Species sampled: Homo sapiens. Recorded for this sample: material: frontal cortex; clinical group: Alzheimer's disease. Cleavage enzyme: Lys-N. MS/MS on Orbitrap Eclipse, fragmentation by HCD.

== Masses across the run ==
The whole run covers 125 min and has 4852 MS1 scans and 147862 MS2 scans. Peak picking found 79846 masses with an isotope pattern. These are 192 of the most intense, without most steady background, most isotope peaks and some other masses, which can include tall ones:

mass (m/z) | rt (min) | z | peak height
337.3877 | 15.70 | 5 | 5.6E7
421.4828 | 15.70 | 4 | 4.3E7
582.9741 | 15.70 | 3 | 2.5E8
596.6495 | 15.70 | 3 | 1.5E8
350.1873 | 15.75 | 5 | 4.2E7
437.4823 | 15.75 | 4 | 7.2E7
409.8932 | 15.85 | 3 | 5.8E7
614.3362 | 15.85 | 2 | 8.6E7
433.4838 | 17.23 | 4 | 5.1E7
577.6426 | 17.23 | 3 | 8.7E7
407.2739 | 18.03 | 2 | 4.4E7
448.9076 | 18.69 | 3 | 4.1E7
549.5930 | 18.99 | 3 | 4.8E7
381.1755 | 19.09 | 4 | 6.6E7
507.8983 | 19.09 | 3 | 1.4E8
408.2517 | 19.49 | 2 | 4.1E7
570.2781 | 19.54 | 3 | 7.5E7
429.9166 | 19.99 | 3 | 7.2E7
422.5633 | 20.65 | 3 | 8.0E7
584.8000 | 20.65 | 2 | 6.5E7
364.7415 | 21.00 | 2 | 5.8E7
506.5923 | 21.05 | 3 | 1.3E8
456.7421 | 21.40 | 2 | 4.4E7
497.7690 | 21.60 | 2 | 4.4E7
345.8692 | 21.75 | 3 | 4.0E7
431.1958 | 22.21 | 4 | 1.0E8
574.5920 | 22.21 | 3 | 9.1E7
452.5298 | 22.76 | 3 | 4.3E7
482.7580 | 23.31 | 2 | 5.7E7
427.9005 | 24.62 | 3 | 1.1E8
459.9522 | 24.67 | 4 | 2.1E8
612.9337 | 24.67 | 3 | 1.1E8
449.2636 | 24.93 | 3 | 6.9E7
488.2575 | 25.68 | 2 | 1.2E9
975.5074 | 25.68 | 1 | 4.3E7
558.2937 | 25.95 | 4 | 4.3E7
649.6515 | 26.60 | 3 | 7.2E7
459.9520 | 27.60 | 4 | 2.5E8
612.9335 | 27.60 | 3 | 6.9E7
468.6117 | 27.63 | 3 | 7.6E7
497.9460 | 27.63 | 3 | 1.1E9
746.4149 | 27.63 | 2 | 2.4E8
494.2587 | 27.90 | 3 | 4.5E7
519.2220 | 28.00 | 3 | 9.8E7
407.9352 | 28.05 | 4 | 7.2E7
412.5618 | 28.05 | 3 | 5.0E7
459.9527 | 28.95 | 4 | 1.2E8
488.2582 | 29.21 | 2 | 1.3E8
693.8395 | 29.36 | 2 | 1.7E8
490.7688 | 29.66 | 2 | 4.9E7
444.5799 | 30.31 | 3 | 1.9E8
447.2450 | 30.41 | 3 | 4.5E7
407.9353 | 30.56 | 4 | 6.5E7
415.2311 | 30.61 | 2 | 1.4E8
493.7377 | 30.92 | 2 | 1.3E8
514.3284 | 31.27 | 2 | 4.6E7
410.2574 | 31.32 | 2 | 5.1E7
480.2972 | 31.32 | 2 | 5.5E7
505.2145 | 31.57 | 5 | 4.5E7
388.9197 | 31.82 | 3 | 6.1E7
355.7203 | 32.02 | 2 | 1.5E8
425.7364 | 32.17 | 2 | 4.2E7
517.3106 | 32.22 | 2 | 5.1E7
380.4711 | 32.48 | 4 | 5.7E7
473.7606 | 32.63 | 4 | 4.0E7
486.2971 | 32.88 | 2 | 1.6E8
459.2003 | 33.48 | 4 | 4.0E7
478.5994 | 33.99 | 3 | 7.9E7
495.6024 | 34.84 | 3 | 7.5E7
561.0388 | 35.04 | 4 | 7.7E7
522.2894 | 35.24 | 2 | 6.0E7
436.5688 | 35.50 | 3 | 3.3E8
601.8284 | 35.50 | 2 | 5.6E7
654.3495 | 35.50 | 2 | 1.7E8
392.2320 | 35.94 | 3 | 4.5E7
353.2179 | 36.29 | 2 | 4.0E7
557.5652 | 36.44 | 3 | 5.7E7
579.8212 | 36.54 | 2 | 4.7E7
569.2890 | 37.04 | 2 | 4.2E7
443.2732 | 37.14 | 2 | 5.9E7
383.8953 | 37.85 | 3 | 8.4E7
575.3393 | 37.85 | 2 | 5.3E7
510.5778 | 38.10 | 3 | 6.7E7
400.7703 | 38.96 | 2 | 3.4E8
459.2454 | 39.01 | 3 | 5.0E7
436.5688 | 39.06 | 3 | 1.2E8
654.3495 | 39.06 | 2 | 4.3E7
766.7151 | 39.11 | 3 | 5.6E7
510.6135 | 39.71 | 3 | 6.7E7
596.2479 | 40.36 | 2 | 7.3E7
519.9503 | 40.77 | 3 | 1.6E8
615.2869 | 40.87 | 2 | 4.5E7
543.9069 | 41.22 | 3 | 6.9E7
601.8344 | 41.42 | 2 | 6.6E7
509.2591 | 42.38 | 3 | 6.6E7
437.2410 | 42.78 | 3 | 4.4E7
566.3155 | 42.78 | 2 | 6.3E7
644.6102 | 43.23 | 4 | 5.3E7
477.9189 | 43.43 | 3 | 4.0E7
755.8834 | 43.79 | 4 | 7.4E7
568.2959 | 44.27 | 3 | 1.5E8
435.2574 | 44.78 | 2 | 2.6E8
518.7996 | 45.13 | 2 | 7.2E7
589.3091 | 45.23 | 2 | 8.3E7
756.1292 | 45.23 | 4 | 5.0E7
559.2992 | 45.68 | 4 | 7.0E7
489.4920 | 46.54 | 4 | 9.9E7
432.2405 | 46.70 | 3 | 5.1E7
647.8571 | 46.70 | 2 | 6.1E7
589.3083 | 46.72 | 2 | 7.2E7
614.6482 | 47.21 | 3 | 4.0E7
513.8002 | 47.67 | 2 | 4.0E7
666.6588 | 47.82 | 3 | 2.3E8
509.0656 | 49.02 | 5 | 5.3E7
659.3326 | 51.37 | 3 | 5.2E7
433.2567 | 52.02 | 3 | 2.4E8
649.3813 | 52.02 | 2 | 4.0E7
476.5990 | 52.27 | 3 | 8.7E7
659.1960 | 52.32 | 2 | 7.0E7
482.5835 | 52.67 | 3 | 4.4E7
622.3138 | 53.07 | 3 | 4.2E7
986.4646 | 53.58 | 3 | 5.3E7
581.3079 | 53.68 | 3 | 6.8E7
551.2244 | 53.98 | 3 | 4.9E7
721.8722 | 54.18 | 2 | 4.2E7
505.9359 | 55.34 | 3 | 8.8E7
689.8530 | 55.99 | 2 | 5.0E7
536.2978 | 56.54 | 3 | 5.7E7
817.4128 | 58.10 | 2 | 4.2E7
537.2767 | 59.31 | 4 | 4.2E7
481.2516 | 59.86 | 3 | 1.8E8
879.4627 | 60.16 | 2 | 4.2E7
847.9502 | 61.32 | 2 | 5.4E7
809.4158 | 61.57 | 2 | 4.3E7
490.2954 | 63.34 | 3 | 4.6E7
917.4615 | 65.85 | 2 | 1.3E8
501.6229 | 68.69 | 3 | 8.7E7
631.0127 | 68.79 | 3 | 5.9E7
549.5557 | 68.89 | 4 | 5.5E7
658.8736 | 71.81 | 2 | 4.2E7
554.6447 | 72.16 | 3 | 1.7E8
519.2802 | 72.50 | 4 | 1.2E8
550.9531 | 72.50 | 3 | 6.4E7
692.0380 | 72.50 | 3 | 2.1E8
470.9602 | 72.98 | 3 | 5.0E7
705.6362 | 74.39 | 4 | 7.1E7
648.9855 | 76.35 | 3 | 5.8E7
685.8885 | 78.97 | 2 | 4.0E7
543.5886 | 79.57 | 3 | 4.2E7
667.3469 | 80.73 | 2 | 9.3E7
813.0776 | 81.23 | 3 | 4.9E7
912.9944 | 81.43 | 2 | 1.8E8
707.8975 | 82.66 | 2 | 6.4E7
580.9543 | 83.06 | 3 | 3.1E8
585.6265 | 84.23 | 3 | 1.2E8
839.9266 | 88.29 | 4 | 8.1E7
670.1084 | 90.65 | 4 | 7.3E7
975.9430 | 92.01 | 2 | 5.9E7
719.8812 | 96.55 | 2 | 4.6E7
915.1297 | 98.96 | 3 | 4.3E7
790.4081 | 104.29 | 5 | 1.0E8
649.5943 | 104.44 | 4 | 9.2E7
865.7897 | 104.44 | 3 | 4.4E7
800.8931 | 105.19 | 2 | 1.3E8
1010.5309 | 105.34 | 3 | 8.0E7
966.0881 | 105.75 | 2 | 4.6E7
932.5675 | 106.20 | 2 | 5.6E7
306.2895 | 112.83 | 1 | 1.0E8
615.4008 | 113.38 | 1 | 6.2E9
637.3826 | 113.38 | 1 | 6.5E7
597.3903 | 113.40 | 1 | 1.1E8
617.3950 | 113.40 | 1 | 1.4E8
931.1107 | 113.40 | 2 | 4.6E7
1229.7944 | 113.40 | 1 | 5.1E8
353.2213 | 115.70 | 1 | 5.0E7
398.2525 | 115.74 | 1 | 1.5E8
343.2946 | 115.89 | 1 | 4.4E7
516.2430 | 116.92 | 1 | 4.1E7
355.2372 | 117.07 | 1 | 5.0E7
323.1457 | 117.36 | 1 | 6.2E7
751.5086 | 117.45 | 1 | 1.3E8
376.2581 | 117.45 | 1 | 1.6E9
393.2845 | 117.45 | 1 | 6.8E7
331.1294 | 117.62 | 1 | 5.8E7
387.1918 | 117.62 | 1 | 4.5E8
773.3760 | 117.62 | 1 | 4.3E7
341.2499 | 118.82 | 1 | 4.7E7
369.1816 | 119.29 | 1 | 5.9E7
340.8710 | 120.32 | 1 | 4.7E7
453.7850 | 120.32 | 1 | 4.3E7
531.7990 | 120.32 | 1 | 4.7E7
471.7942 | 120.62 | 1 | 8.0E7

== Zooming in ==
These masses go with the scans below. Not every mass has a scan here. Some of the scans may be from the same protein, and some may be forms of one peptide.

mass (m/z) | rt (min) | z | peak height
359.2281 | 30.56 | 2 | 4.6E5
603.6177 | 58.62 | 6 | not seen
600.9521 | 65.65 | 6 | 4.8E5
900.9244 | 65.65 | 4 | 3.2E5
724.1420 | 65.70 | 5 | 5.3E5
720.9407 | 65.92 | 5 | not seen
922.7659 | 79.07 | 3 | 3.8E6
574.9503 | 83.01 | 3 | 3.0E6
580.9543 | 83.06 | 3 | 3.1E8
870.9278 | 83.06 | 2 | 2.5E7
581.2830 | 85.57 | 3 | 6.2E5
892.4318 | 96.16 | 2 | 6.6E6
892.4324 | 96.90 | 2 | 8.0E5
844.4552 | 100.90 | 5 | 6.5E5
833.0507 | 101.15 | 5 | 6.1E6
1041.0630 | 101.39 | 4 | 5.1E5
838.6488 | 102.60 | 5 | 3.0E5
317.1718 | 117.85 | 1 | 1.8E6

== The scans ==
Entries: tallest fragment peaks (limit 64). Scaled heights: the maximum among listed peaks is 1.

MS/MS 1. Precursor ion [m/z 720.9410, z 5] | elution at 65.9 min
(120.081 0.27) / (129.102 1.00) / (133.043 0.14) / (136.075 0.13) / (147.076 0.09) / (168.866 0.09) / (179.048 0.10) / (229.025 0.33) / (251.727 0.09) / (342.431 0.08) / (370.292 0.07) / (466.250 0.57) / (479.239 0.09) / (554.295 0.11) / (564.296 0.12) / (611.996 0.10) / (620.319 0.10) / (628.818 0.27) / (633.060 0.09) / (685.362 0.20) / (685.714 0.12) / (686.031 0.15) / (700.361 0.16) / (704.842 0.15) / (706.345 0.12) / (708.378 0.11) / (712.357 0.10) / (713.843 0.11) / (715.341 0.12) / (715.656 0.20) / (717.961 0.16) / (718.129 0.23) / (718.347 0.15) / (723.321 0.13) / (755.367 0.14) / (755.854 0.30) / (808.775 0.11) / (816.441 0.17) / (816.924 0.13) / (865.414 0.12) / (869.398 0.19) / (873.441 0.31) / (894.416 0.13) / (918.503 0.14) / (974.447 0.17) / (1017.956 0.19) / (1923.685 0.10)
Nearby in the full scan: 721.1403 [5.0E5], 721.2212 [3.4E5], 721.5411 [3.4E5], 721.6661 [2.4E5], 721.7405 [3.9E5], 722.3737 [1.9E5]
Likeliest peptide: KAYHEQLSVAEITNAC[Carbamidomethyl]FEPANQMVKC[Carbamidomethyl]DPRHG, 60% or something else, 40%
Source protein: Tubulin alpha-1B chain (TUBA1B, P68363) (or a close relative), if the peptide is right
Marked peaks:
466.250	y4
120.081	F immonium
628.818	b11 2+
685.362	b12 2+
869.398	y7
755.367	y13 2+
133.043	C(cam) immonium
136.075	Y immonium
564.296	b10 2+
479.239	b8 2+

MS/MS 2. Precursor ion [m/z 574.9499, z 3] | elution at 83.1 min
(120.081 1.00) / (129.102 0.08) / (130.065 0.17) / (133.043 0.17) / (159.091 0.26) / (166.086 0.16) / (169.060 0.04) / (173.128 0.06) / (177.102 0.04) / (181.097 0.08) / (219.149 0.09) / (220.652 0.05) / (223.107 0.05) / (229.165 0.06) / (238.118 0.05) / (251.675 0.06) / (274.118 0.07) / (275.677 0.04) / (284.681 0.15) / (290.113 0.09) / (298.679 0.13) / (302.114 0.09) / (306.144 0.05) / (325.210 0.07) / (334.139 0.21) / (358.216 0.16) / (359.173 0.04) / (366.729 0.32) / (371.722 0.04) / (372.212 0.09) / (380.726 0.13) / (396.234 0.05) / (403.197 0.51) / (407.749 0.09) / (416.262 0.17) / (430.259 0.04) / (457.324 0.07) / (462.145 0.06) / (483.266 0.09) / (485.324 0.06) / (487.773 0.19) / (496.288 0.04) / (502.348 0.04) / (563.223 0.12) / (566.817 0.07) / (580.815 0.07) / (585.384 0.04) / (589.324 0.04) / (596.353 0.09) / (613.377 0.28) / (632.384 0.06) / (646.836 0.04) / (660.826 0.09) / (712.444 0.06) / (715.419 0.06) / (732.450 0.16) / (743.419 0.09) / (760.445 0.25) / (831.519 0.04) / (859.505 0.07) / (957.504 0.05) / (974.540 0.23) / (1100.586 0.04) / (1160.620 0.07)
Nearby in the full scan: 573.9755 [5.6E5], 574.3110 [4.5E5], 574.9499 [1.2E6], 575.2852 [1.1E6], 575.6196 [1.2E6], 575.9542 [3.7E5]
Likeliest peptide: KRSIQFVDWC[Carbamidomethyl]PT[Dehydrated]GF, 90%
Source protein: Tubulin alpha-1B chain (TUBA1B, P68363) (or a close relative)
Marked peaks:
120.081	F immonium
403.197	y4
613.377	b5
159.091	W immonium
760.445	b6
974.540	b8
487.773	b8 2+
133.043	C(cam) immonium
166.086	y1
732.450	a6
380.726	b6 2+
298.679	b5-NH3 2+
563.223	y5
743.419	b6-NH3
660.826	b10 2+
302.114	int(DW)
596.353	b5-NH3
372.212	b6-NH3 2+
181.097	int(PT[Dehydrated])
859.505	b7
457.324	a4
580.815	b9 2+
274.118	int(DW-CO)
1160.620	b9
462.145	int(DWC[Carbamidomethyl])
485.324	b4
306.144	y3
238.118	int(PT[Dehydrated]G)
223.107	y2
585.384	a5
430.259	b7 2+
831.519	a7
371.722	b6-H2O 2+

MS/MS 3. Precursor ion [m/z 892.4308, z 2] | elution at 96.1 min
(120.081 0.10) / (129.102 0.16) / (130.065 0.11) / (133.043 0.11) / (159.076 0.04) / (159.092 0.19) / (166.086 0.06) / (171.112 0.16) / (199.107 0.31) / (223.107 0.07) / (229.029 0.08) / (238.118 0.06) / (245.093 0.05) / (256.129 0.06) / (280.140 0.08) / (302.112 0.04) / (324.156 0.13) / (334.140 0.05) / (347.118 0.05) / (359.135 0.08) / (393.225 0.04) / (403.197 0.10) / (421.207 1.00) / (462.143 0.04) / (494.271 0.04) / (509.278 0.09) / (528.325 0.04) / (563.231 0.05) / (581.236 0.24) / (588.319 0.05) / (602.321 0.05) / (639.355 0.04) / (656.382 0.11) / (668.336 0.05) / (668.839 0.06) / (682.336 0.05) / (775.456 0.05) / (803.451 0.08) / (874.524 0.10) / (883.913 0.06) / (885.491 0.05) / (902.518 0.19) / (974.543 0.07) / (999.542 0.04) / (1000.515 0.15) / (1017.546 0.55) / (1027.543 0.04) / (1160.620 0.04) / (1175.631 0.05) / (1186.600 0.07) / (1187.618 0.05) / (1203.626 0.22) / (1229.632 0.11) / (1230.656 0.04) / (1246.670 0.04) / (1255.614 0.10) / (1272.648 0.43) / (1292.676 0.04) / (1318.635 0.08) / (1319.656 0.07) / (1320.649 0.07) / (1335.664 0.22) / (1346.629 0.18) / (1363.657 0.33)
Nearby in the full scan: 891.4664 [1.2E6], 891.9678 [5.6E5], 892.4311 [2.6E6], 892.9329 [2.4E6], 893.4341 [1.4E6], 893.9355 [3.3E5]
Likeliest peptide: [Carbamyl]-KRSIQFVDWC[Carbamidomethyl]PTGF, 45% or something else, 55%
Source protein: Tubulin alpha-1B chain (TUBA1B, P68363) (or a close relative), if the peptide is right
Marked peaks:
421.207	y4
1017.546	b8
1363.657	b10
199.107	int(PT)
581.236	y5
1203.626	b9
1335.664	a10
902.518	b7
159.092	W immonium
1346.629	b10-NH3
171.112	int(PT-CO)
1000.515	b8-NH3
324.156	y3
656.382	b5
133.043	C(cam) immonium
874.524	a7
120.081	F immonium
403.197	y4-H2O
509.278	b8 2+
803.451	b6
359.135	int(C[Carbamidomethyl]PT)
1186.600	b9-NH3
223.107	y2
256.129	int(PTG)
238.118	int(PTG-H2O)
883.913	precursor-NH3 2+
166.086	y1
885.491	b7-NH3
682.336	b10 2+
775.456	a6
347.118	int(WC[Carbamidomethyl])
602.321	b9 2+
563.231	y5-H2O
1175.631	a9
528.325	b4
462.143	int(DWC[Carbamidomethyl])
639.355	b5-NH3
999.542	b8-H2O
159.076	int(TG)
302.112	int(DW)

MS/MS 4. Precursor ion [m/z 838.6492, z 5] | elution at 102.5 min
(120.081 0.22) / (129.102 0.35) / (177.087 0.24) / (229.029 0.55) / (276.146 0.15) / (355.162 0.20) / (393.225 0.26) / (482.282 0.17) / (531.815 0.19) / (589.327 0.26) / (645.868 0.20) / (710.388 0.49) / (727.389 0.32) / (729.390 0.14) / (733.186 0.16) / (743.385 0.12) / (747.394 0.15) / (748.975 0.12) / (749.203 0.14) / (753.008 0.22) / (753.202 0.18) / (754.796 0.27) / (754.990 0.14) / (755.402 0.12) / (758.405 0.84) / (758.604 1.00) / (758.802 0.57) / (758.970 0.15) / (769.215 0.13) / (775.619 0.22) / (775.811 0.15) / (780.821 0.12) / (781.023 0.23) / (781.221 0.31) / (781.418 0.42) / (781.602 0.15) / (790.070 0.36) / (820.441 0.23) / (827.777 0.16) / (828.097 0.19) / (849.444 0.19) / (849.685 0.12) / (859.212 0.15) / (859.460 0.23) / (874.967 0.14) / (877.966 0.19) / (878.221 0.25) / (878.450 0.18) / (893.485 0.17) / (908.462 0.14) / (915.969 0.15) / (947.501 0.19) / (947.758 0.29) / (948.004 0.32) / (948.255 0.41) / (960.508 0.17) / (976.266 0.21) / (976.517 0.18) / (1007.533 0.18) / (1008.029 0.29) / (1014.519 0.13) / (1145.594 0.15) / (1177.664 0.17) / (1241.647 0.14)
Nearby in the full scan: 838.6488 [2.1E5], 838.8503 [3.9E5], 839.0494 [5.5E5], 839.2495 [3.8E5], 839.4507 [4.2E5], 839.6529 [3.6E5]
Likeliest peptide: [Formyl]-KHVPRAVFVDLEPTVIDEVRTGTYRQLFHPEQLITG, 25% or something else, 75%
Source protein: Tubulin alpha-1B chain (TUBA1B, P68363) (or a close relative), if the peptide is right
Marked peaks:
710.388	b12 2+
129.102	a1
393.225	b3
589.327	b10 2+
177.087	y2
120.081	F immonium
645.868	b11 2+
531.815	b9 2+
1177.664	b10
482.282	b8 2+
276.146	b2-H2O

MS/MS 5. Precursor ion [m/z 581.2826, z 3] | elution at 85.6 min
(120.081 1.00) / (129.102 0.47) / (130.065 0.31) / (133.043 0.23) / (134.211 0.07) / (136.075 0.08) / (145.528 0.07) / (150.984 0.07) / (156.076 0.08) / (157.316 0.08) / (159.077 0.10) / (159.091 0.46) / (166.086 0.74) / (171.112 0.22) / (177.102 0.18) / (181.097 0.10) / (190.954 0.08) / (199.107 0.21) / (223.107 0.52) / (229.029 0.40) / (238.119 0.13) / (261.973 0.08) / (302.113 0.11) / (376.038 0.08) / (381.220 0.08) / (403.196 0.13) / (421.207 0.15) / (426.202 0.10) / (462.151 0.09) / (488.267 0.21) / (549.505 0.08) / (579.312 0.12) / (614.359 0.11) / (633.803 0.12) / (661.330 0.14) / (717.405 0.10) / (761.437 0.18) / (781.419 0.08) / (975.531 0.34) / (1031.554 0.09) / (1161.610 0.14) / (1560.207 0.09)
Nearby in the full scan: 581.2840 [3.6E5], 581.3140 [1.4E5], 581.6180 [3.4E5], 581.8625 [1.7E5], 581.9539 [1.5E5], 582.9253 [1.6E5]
Likeliest peptide: KRSIQ[Deamidated]FVDWC[Carbamidomethyl]PTGF, 95%
Source protein: Tubulin alpha-1B chain (TUBA1B, P68363) (or a close relative)
Marked peaks:
120.081	F immonium
166.086	y1
223.107	y2
159.091	W immonium
975.531	b8
133.043	C(cam) immonium
171.112	int(PT-CO)
199.107	int(PT)
488.267	b8 2+
761.437	b6
421.207	y4
1161.610	b9
661.330	b10 2+
403.196	y4-H2O
302.113	int(DW)
614.359	b5
159.077	int(TG)
181.097	int(PT-H2O)
381.220	b6 2+

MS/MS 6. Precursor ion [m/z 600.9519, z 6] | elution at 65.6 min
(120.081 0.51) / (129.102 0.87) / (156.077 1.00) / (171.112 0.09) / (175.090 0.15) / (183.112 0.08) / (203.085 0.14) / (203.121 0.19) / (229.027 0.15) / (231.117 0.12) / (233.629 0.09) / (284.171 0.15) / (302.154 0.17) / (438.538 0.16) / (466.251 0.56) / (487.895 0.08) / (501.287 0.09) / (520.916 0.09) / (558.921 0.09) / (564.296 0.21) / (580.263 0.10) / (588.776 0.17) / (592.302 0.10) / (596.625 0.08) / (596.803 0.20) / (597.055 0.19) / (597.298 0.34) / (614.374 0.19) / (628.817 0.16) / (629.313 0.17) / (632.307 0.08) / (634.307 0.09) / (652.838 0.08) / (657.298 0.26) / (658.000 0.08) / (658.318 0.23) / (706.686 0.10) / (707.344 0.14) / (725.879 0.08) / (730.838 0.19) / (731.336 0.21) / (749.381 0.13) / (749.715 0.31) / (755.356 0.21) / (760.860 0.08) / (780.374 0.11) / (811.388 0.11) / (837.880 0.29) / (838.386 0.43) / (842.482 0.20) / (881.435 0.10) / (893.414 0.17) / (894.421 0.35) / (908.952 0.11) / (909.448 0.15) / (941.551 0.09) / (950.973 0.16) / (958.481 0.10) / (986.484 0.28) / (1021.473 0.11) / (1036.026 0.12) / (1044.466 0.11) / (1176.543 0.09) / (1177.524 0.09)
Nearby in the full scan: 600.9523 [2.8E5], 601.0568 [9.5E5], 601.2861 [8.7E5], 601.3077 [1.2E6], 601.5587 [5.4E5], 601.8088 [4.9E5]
Likeliest peptide: KAYHEQLSVAEITNAC[Carbamidomethyl]FEPANQMVKC[Carbamidomethyl]DPRHG, 60% or something else, 40%
Source protein: Tubulin alpha-1B chain (TUBA1B, P68363) (or a close relative), if the peptide is right
Marked peaks:
466.251	y4
120.081	F immonium
755.356	y13 2+
564.296	b10 2+
629.313	b11 2+ 13C
893.414	y15 2+
628.817	b11 2+
233.629	y4 2+
183.112	b2-NH3
Another precursor seems to contribute: KAMVALIDVFHQYSGREGDKH [z=4] - y1 156.077, y2 284.171, b5 501.287, b6 614.374, b8 842.482, b9 941.551, y10 1176.543

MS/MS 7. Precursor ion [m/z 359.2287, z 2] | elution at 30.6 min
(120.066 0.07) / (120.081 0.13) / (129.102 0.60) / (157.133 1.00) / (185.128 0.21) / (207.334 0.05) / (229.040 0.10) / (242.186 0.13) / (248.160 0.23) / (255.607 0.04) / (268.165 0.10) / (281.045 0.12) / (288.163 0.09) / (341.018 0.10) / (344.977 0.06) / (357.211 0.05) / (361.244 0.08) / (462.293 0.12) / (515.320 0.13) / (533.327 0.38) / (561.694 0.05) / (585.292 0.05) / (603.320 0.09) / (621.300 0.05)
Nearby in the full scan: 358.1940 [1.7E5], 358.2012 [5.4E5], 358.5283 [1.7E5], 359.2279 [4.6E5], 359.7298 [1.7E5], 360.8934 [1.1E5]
Likeliest peptide: AIATIKT, 98%
Source protein: Tubulin alpha-1B chain (TUBA1B, P68363) (or a close relative)
Marked peaks:
157.133	a2
533.327	y5
248.160	y2
185.128	b2
515.320	y5-H2O
242.186	int(IK)
462.293	y4
361.244	y3
120.066	y1
357.211	b4

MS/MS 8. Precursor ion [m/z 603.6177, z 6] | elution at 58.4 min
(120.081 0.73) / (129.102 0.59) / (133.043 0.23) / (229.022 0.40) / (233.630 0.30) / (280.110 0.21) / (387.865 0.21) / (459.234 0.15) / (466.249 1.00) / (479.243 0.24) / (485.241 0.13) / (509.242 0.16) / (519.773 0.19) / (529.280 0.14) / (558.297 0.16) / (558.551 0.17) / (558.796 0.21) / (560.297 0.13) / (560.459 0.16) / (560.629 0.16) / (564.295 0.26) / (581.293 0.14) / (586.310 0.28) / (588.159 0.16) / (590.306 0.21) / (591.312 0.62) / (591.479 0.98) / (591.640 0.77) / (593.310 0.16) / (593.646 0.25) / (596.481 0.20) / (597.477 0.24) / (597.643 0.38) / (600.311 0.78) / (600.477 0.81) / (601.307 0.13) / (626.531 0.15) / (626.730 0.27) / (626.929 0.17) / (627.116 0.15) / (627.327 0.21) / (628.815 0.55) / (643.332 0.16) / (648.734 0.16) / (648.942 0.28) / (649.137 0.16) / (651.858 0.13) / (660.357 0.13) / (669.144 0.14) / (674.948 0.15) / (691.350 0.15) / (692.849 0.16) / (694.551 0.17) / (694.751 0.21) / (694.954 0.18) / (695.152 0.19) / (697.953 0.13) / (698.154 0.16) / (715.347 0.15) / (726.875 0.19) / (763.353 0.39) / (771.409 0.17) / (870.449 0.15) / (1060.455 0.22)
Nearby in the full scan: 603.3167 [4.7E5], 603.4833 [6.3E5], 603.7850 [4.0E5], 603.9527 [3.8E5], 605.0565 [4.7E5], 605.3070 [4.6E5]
Likeliest peptide: KAYHEQLSVAEITNAC[Carbamidomethyl]FEPANQM[Oxidation]VKC[Carbamidomethyl]DPRHG, 60% or something else, 40%
Source protein: Tubulin alpha-1B chain (TUBA1B, P68363) (or a close relative), if the peptide is right
Marked peaks:
466.249	y4
120.081	F immonium
628.815	b11 2+
763.353	y13 2+
233.630	y4 2+
564.295	b10 2+
479.243	b8 2+
133.043	C(cam) immonium
726.875	b13-H2O 2+
519.773	b9-H2O 2+
509.242	y13 3+
870.449	b7

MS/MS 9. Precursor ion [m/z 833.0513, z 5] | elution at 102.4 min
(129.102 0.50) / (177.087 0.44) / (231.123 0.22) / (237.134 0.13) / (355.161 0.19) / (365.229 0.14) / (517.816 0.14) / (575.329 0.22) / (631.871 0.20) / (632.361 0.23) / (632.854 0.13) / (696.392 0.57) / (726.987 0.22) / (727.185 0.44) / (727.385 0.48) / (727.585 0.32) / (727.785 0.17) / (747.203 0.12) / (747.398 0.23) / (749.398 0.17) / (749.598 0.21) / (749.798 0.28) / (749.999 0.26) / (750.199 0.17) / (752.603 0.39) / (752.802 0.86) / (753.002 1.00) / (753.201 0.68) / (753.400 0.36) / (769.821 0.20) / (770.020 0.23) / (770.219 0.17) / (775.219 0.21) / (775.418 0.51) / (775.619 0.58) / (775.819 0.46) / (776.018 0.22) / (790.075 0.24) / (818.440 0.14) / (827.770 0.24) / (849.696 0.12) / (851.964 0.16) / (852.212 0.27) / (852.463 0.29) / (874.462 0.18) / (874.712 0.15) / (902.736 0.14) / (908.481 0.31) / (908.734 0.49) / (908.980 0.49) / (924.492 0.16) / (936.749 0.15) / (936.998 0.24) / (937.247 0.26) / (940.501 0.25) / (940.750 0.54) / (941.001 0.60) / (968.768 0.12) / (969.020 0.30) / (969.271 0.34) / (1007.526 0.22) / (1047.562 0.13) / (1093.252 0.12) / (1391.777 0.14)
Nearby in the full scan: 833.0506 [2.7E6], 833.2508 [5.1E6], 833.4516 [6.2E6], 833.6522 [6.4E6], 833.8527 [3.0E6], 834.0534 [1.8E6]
Likeliest peptide: KHVPRAVFVDLEPTVIDEVRTGTYRQLFHPEQLITG, 60% or something else, 40%
Source protein: Tubulin alpha-1B chain (TUBA1B, P68363) (or a close relative), if the peptide is right
Marked peaks:
696.392	b12 2+
177.087	y2
908.481	b24 3+
575.329	b10 2+
631.871	b11 2+
365.229	b3
517.816	b9 2+
1391.777	b12

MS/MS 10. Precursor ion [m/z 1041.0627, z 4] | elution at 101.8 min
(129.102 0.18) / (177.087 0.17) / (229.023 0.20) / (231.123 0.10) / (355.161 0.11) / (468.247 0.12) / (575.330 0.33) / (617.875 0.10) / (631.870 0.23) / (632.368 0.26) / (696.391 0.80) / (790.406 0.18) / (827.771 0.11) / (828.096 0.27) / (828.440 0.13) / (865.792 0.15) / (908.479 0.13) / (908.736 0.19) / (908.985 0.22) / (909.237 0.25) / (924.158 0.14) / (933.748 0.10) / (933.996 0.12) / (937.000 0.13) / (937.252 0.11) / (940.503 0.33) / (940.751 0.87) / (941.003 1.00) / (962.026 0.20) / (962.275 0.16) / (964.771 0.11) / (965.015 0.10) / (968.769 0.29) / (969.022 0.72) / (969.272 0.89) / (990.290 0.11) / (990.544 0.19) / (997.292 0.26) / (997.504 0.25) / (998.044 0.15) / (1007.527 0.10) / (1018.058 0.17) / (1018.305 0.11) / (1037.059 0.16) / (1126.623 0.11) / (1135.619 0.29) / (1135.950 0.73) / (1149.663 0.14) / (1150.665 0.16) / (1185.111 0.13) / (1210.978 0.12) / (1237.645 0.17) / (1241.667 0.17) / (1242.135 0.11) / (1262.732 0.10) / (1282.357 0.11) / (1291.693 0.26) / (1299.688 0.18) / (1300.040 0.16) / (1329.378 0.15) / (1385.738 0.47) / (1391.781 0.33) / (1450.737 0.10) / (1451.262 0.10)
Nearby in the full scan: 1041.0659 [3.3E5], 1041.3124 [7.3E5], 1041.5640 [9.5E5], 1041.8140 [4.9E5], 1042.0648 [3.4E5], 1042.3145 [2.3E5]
Likeliest peptide: KHVPRAVFVDLEPTVIDEVRTGTYRQLFHPEQLITG, 60% or something else, 40%
Source protein: Tubulin alpha-1B chain (TUBA1B, P68363) (or a close relative), if the peptide is right
Marked peaks:
696.391	b12 2+
1135.950	b29 3+ 13C
1385.738	y24 2+
575.330	b10 2+
1391.781	b12
1135.619	b29 3+
632.368	b11 2+ 13C
631.870	b11 2+
177.087	y2
1150.665	b10 13C
1149.663	b10
924.158	y24 3+
908.479	b24 3+
468.247	int(PEQL)
1210.978	b31 3+
355.161	int(PEQ)
1262.732	b11

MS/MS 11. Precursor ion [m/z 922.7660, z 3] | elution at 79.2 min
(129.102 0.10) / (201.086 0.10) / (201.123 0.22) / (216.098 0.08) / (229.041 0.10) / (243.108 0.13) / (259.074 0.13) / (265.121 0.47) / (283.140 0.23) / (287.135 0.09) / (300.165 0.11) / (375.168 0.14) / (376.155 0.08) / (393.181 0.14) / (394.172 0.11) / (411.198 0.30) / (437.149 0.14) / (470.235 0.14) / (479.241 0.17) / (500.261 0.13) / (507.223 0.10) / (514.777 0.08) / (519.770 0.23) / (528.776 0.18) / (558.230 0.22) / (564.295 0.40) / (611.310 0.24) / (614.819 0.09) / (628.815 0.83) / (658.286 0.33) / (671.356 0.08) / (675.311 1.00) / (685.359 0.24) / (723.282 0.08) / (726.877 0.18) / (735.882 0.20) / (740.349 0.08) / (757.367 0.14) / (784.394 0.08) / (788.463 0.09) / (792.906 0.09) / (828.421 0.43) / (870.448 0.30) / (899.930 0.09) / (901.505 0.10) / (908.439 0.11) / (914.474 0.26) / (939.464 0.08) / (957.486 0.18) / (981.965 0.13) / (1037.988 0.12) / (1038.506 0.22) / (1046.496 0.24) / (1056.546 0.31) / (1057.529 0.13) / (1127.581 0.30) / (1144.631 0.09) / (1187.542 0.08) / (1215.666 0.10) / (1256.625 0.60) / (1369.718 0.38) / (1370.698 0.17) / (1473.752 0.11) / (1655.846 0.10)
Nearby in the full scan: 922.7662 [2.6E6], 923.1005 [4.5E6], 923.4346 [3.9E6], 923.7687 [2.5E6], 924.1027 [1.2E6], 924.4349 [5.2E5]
Likeliest peptide: KAYHEQLSVAEITNAC[Carbamidomethyl]FEPANQM[Oxidation]V, 99%
Source protein: Tubulin alpha-1B chain (TUBA1B, P68363) (or a close relative)
Marked peaks:
675.311	y6
628.815	b11 2+
1256.625	b11
265.121	y2
828.421	b15 2+
564.295	b10 2+
1369.718	b12
658.286	y6-NH3
1056.546	b9
411.198	int(PANQ)
870.448	b7
1127.581	b10
685.359	b12 2+
611.310	y6-CH4SO
1046.496	b18 2+
519.770	b9-H2O 2+
283.140	int(PAN)
558.230	int(YHEQ)
201.123	y2-CH4SO
735.882	b13 2+
957.486	b8
528.776	b9 2+
726.877	b13-H2O 2+
479.241	b8 2+
393.181	y3
757.367	b6
437.149	int(C[Carbamidomethyl]FE)
375.168	y3-H2O
470.235	b8-H2O 2+
243.108	int(NQ)
981.965	b17 2+
500.261	b4
1037.988	b18-NH3 2+
908.439	b16 2+
507.223	y4
1655.846	b15
201.086	int(AE)
287.135	int(TNA)
899.930	b16-NH3 2+
792.906	b14 2+
939.464	b8-H2O
376.155	y3-NH3
216.098	int(TN)
784.394	b14-NH3 2+

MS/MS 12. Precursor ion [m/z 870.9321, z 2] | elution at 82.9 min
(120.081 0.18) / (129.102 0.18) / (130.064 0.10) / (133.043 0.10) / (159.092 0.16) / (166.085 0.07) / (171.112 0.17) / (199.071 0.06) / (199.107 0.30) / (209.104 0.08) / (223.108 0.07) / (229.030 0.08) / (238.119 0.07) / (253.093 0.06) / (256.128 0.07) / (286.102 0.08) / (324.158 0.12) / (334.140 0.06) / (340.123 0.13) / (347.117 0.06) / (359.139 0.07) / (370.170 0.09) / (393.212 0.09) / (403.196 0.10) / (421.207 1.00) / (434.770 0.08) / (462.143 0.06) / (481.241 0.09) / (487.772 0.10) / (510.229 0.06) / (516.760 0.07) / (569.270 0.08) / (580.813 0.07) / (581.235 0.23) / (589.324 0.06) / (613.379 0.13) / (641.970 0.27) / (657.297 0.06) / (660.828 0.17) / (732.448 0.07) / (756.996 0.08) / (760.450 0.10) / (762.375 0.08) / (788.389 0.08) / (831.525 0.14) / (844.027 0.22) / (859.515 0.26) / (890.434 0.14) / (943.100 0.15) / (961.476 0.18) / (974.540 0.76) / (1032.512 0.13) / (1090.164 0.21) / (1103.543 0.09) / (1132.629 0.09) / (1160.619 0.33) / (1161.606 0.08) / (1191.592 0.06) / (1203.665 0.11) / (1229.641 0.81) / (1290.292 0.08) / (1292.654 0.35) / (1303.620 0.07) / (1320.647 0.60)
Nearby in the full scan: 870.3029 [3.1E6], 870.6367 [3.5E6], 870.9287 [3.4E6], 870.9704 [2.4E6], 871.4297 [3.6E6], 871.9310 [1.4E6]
Compared with scan 5, the neutral mass is about 0.98 Da lighter. Shared peaks include scan 5's y1, y2 and y4. Shifted by that mass, divided by the ion's charge: that scan's b5 to 613.379, b6 to 760.450, b8 to 974.540, b8 2+ to 487.772, b9 to 1160.619.
Likeliest peptide: KRSIQFVDWC[Carbamidomethyl]PTGF, 99%
Source protein: Tubulin alpha-1B chain (TUBA1B, P68363) (or a close relative)
Marked peaks:
421.207	y4
974.540	b8
1320.647	b10
1292.654	a10
1160.619	b9
199.107	int(PT)
859.515	b7
581.235	y5
120.081	F immonium
660.828	b10 2+
171.112	int(PT-CO)
159.092	W immonium
613.379	b5
324.158	y3
760.450	b6
133.043	C(cam) immonium
487.772	b8 2+
403.196	y4-H2O
1132.629	a9
788.389	b13 2+
256.128	int(PTG)
166.085	y1
1303.620	b10-NH3
223.108	y2
359.139	int(C[Carbamidomethyl]PT)
580.813	b9 2+
732.448	a6
238.119	int(PTG-H2O)
462.143	int(DWC[Carbamidomethyl])
347.117	int(WC[Carbamidomethyl])

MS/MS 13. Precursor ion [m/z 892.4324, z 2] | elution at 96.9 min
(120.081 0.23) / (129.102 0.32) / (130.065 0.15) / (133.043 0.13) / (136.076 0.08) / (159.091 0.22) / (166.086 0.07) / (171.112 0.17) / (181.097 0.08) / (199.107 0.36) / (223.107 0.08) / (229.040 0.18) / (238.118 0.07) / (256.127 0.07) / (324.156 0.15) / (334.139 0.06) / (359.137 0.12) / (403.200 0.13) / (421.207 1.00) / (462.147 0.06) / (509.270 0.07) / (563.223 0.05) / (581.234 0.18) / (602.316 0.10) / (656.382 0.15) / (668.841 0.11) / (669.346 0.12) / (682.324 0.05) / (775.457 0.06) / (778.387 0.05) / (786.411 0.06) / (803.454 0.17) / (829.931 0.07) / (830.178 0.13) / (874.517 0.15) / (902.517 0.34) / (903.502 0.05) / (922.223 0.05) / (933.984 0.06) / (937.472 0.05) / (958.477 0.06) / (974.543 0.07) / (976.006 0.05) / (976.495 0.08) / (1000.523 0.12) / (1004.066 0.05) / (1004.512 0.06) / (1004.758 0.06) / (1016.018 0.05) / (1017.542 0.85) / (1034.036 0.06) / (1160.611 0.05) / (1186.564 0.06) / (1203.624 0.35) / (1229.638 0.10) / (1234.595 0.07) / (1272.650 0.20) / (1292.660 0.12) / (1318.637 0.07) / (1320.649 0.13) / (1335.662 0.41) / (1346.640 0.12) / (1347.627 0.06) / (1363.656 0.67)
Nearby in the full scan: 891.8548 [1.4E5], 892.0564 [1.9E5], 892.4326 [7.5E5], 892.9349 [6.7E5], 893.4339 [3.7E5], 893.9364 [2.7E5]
Likeliest peptide: [Carbamyl]-KRSIQFVDWC[Carbamidomethyl]PTGF, 20% or K[Carbamyl]RSIQFVDWC[Carbamidomethyl]PTGF, 5% or something else, 75%
Too few site-determining ions to place the modification firmly.
Source protein: Tubulin alpha-1B chain (TUBA1B, P68363) (or a close relative), if the peptide is right
Marked peaks for the first candidate:
421.207	y4
1017.542	b8
1363.656	b10
1335.662	a10
199.107	int(PT)
1203.624	b9
902.517	b7
120.081	F immonium
159.091	W immonium
581.234	y5
171.112	int(PT-CO)
803.454	b6
324.156	y3
656.382	b5
133.043	C(cam) immonium
403.200	y4-H2O
359.137	int(C[Carbamidomethyl]PT)
1346.640	b10-NH3
1000.523	b8-NH3
602.316	b9 2+
181.097	int(PT-H2O)
223.107	y2
238.118	int(PTG-H2O)
256.127	int(PTG)
166.086	y1
775.457	a6
462.147	int(DWC[Carbamidomethyl])
682.324	b10 2+
563.223	y5-H2O

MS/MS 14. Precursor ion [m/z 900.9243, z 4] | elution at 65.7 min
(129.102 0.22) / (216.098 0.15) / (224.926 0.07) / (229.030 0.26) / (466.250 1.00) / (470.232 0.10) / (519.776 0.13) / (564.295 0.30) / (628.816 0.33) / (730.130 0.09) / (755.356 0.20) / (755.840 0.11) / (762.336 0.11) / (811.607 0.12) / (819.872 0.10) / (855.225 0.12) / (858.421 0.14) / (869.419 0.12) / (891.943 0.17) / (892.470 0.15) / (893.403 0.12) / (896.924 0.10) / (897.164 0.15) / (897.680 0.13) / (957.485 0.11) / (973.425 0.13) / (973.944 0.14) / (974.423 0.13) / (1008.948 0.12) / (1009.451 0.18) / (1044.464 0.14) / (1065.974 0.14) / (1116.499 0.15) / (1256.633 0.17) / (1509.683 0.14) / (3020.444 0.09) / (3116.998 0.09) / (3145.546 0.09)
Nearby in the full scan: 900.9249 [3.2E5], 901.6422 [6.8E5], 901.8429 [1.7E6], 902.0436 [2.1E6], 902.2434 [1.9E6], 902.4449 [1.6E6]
Relative to scan 11, this peptide measures about 834.39 Da heavier. Recurring here: that scan's b8, b10 2+, b11 and b11 2+. Shifted by that mass: that scan's y6 to 1509.683 (y13 here).
Likeliest peptide: KAYHEQLSVAEITNAC[Carbamidomethyl]FEPANQMVKC[Carbamidomethyl]DPRHG, 90%
Source protein: Tubulin alpha-1B chain (TUBA1B, P68363) (or a close relative)
Marked peaks:
466.250	y4
628.816	b11 2+
564.295	b10 2+
755.356	y13 2+
1009.451	y17 2+ 13C
1256.633	b11
216.098	int(TN)
1116.499	y19 2+
1509.683	y13
1065.974	y18 2+
519.776	b9-H2O 2+
973.425	y16 2+
869.419	y7
1008.948	y17 2+
893.403	y15 2+
957.485	b8
470.232	b8-H2O 2+
819.872	y14 2+
3020.444	b26

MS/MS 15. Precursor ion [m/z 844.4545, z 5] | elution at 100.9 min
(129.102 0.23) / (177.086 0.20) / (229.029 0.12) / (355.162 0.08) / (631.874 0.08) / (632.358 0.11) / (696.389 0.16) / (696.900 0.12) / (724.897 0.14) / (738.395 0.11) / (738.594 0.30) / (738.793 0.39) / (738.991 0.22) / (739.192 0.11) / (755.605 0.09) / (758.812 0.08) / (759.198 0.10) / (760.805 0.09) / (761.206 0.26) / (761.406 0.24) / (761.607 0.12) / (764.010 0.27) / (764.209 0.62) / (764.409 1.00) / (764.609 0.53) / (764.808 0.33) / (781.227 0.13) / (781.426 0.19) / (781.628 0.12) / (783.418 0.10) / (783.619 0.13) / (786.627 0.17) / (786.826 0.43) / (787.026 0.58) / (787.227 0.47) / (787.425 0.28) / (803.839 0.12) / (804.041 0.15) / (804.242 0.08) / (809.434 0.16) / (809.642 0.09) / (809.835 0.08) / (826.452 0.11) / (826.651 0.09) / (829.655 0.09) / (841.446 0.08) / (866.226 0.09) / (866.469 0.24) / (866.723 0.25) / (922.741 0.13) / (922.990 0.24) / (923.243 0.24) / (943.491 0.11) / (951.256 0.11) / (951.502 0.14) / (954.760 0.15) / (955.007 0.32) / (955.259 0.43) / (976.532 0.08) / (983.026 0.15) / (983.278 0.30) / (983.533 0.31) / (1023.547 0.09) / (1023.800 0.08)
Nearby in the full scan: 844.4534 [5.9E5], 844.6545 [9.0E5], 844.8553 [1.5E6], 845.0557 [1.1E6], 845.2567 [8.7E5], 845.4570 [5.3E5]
Likeliest peptide: KHVPRAVFVDLEPTVIDEVRTGTYRQLFH[Carbamidomethyl]PEQLITG, 25% or KHVPRAVFVDLEPTVIDEVRTGTYRQLFHPE[Carbamidomethyl]QLITG, 10% or something else, 65%
Too few site-determining ions to place the modification firmly.
Source protein: Tubulin alpha-1B chain (TUBA1B, P68363) (or a close relative), if the peptide is right
Marked peaks for the first candidate:
177.086	y2
696.389	b12 2+
951.502	y8
1023.547	b18 2+
631.874	b11 2+

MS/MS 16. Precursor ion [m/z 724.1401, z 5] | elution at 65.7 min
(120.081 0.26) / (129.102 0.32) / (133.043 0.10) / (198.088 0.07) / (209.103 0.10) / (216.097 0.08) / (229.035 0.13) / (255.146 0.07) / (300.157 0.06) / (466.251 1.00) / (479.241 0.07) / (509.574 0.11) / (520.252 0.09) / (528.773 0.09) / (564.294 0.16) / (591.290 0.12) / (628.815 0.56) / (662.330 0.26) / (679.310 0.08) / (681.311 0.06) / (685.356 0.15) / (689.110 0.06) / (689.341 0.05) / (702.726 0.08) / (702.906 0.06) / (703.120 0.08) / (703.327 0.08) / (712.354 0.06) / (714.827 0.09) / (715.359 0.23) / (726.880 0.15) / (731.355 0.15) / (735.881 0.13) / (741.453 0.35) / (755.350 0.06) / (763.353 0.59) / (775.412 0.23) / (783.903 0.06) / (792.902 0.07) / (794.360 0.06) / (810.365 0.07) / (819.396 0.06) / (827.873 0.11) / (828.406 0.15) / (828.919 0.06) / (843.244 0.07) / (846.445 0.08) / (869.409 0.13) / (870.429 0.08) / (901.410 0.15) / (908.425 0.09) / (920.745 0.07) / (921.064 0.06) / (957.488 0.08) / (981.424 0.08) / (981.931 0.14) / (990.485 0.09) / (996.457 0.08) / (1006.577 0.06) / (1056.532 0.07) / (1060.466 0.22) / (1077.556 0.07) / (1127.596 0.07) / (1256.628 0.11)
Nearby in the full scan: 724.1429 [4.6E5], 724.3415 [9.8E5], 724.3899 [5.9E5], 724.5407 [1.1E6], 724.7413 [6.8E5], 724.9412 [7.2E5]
Compared with scan 14, the neutral mass is about 16.00 Da heavier. Shared peaks include that scan's b8, b10 2+, b11, b11 2+, y4 and y7. Moved by the same mass, divided by the ion's charge: scan 14's y13 2+ to 763.353, y14 2+ to 827.873, y15 2+ to 901.410, y16 2+ to 981.424.
Likeliest peptide: KAYHEQLSVAEITNAC[Carbamidomethyl]FEPANQM[Oxidation]VKC[Carbamidomethyl]DPRHG, 99%
Source protein: Tubulin alpha-1B chain (TUBA1B, P68363) (or a close relative)
Marked peaks:
466.251	y4
763.353	y13 2+
628.815	b11 2+
120.081	F immonium
564.294	b10 2+
726.880	b13-H2O 2+
901.410	y15 2+
731.355	y13-CH4SO 2+
685.356	b12 2+
981.931	y16 2+ 13C
735.881	b13 2+
869.409	y7
827.873	y14 2+
1256.628	b11
133.043	C(cam) immonium
528.773	b9 2+
908.425	b16 2+
714.827	y12 2+
216.097	int(TN)
957.488	b8
981.424	y16 2+
679.310	y11 2+
479.241	b8 2+
1127.596	b10
198.088	int(TN-H2O)
792.902	b14 2+
1056.532	b9
783.903	b14-H2O 2+
300.157	int(VAE)

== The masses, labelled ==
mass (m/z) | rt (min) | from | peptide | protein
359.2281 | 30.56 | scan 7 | AIATIKT | TUBA1B (or a close relative)
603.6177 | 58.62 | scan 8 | KAYHEQLSVAEITNAC[Carbamidomethyl]FEPANQM[Oxidation]VKC[Carbamidomethyl]DPRHG (uncertain) | TUBA1B (or a close relative), if the peptide is right
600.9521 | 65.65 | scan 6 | KAYHEQLSVAEITNAC[Carbamidomethyl]FEPANQMVKC[Carbamidomethyl]DPRHG (uncertain) | TUBA1B (or a close relative), if the peptide is right
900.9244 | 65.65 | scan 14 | KAYHEQLSVAEITNAC[Carbamidomethyl]FEPANQMVKC[Carbamidomethyl]DPRHG | TUBA1B (or a close relative)
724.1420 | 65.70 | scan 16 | KAYHEQLSVAEITNAC[Carbamidomethyl]FEPANQM[Oxidation]VKC[Carbamidomethyl]DPRHG | TUBA1B (or a close relative)
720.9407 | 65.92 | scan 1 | KAYHEQLSVAEITNAC[Carbamidomethyl]FEPANQMVKC[Carbamidomethyl]DPRHG (uncertain) | TUBA1B (or a close relative), if the peptide is right
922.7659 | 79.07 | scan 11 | KAYHEQLSVAEITNAC[Carbamidomethyl]FEPANQM[Oxidation]V | TUBA1B (or a close relative)
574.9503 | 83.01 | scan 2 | KRSIQFVDWC[Carbamidomethyl]PT[Dehydrated]GF | TUBA1B (or a close relative)
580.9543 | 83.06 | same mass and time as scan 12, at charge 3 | KRSIQFVDWC[Carbamidomethyl]PTGF | TUBA1B (or a close relative)
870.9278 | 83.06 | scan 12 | KRSIQFVDWC[Carbamidomethyl]PTGF | TUBA1B (or a close relative)
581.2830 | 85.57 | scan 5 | KRSIQ[Deamidated]FVDWC[Carbamidomethyl]PTGF | TUBA1B (or a close relative)
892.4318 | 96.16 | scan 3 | [Carbamyl]-KRSIQFVDWC[Carbamidomethyl]PTGF (only a guess) | TUBA1B (or a close relative), if the peptide is right
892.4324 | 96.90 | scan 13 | [Carbamyl]-KRSIQFVDWC[Carbamidomethyl]PTGF (only a guess) | TUBA1B (or a close relative), if the peptide is right
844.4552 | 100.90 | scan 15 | KHVPRAVFVDLEPTVIDEVRTGTYRQLFH[Carbamidomethyl]PEQLITG (only a guess) | TUBA1B (or a close relative), if the peptide is right
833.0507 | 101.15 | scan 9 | KHVPRAVFVDLEPTVIDEVRTGTYRQLFHPEQLITG (uncertain) | TUBA1B (or a close relative), if the peptide is right
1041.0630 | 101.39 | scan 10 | KHVPRAVFVDLEPTVIDEVRTGTYRQLFHPEQLITG (uncertain) | TUBA1B (or a close relative), if the peptide is right
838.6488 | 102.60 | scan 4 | [Formyl]-KHVPRAVFVDLEPTVIDEVRTGTYRQLFHPEQLITG (only a guess) | TUBA1B (or a close relative), if the peptide is right
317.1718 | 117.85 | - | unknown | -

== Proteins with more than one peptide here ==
- Scans 2, 5, 7, 11, 12, 14 and 16: 4 peptides of Tubulin alpha-1B chain (TUBA1B, P68363). These scans cover residues 280-310 and 331-351 of its 451 residues. Each could also come from a close relative. Scans 1, 3, 4, 6, 8, 9, 10, 13 and 15 may belong here too.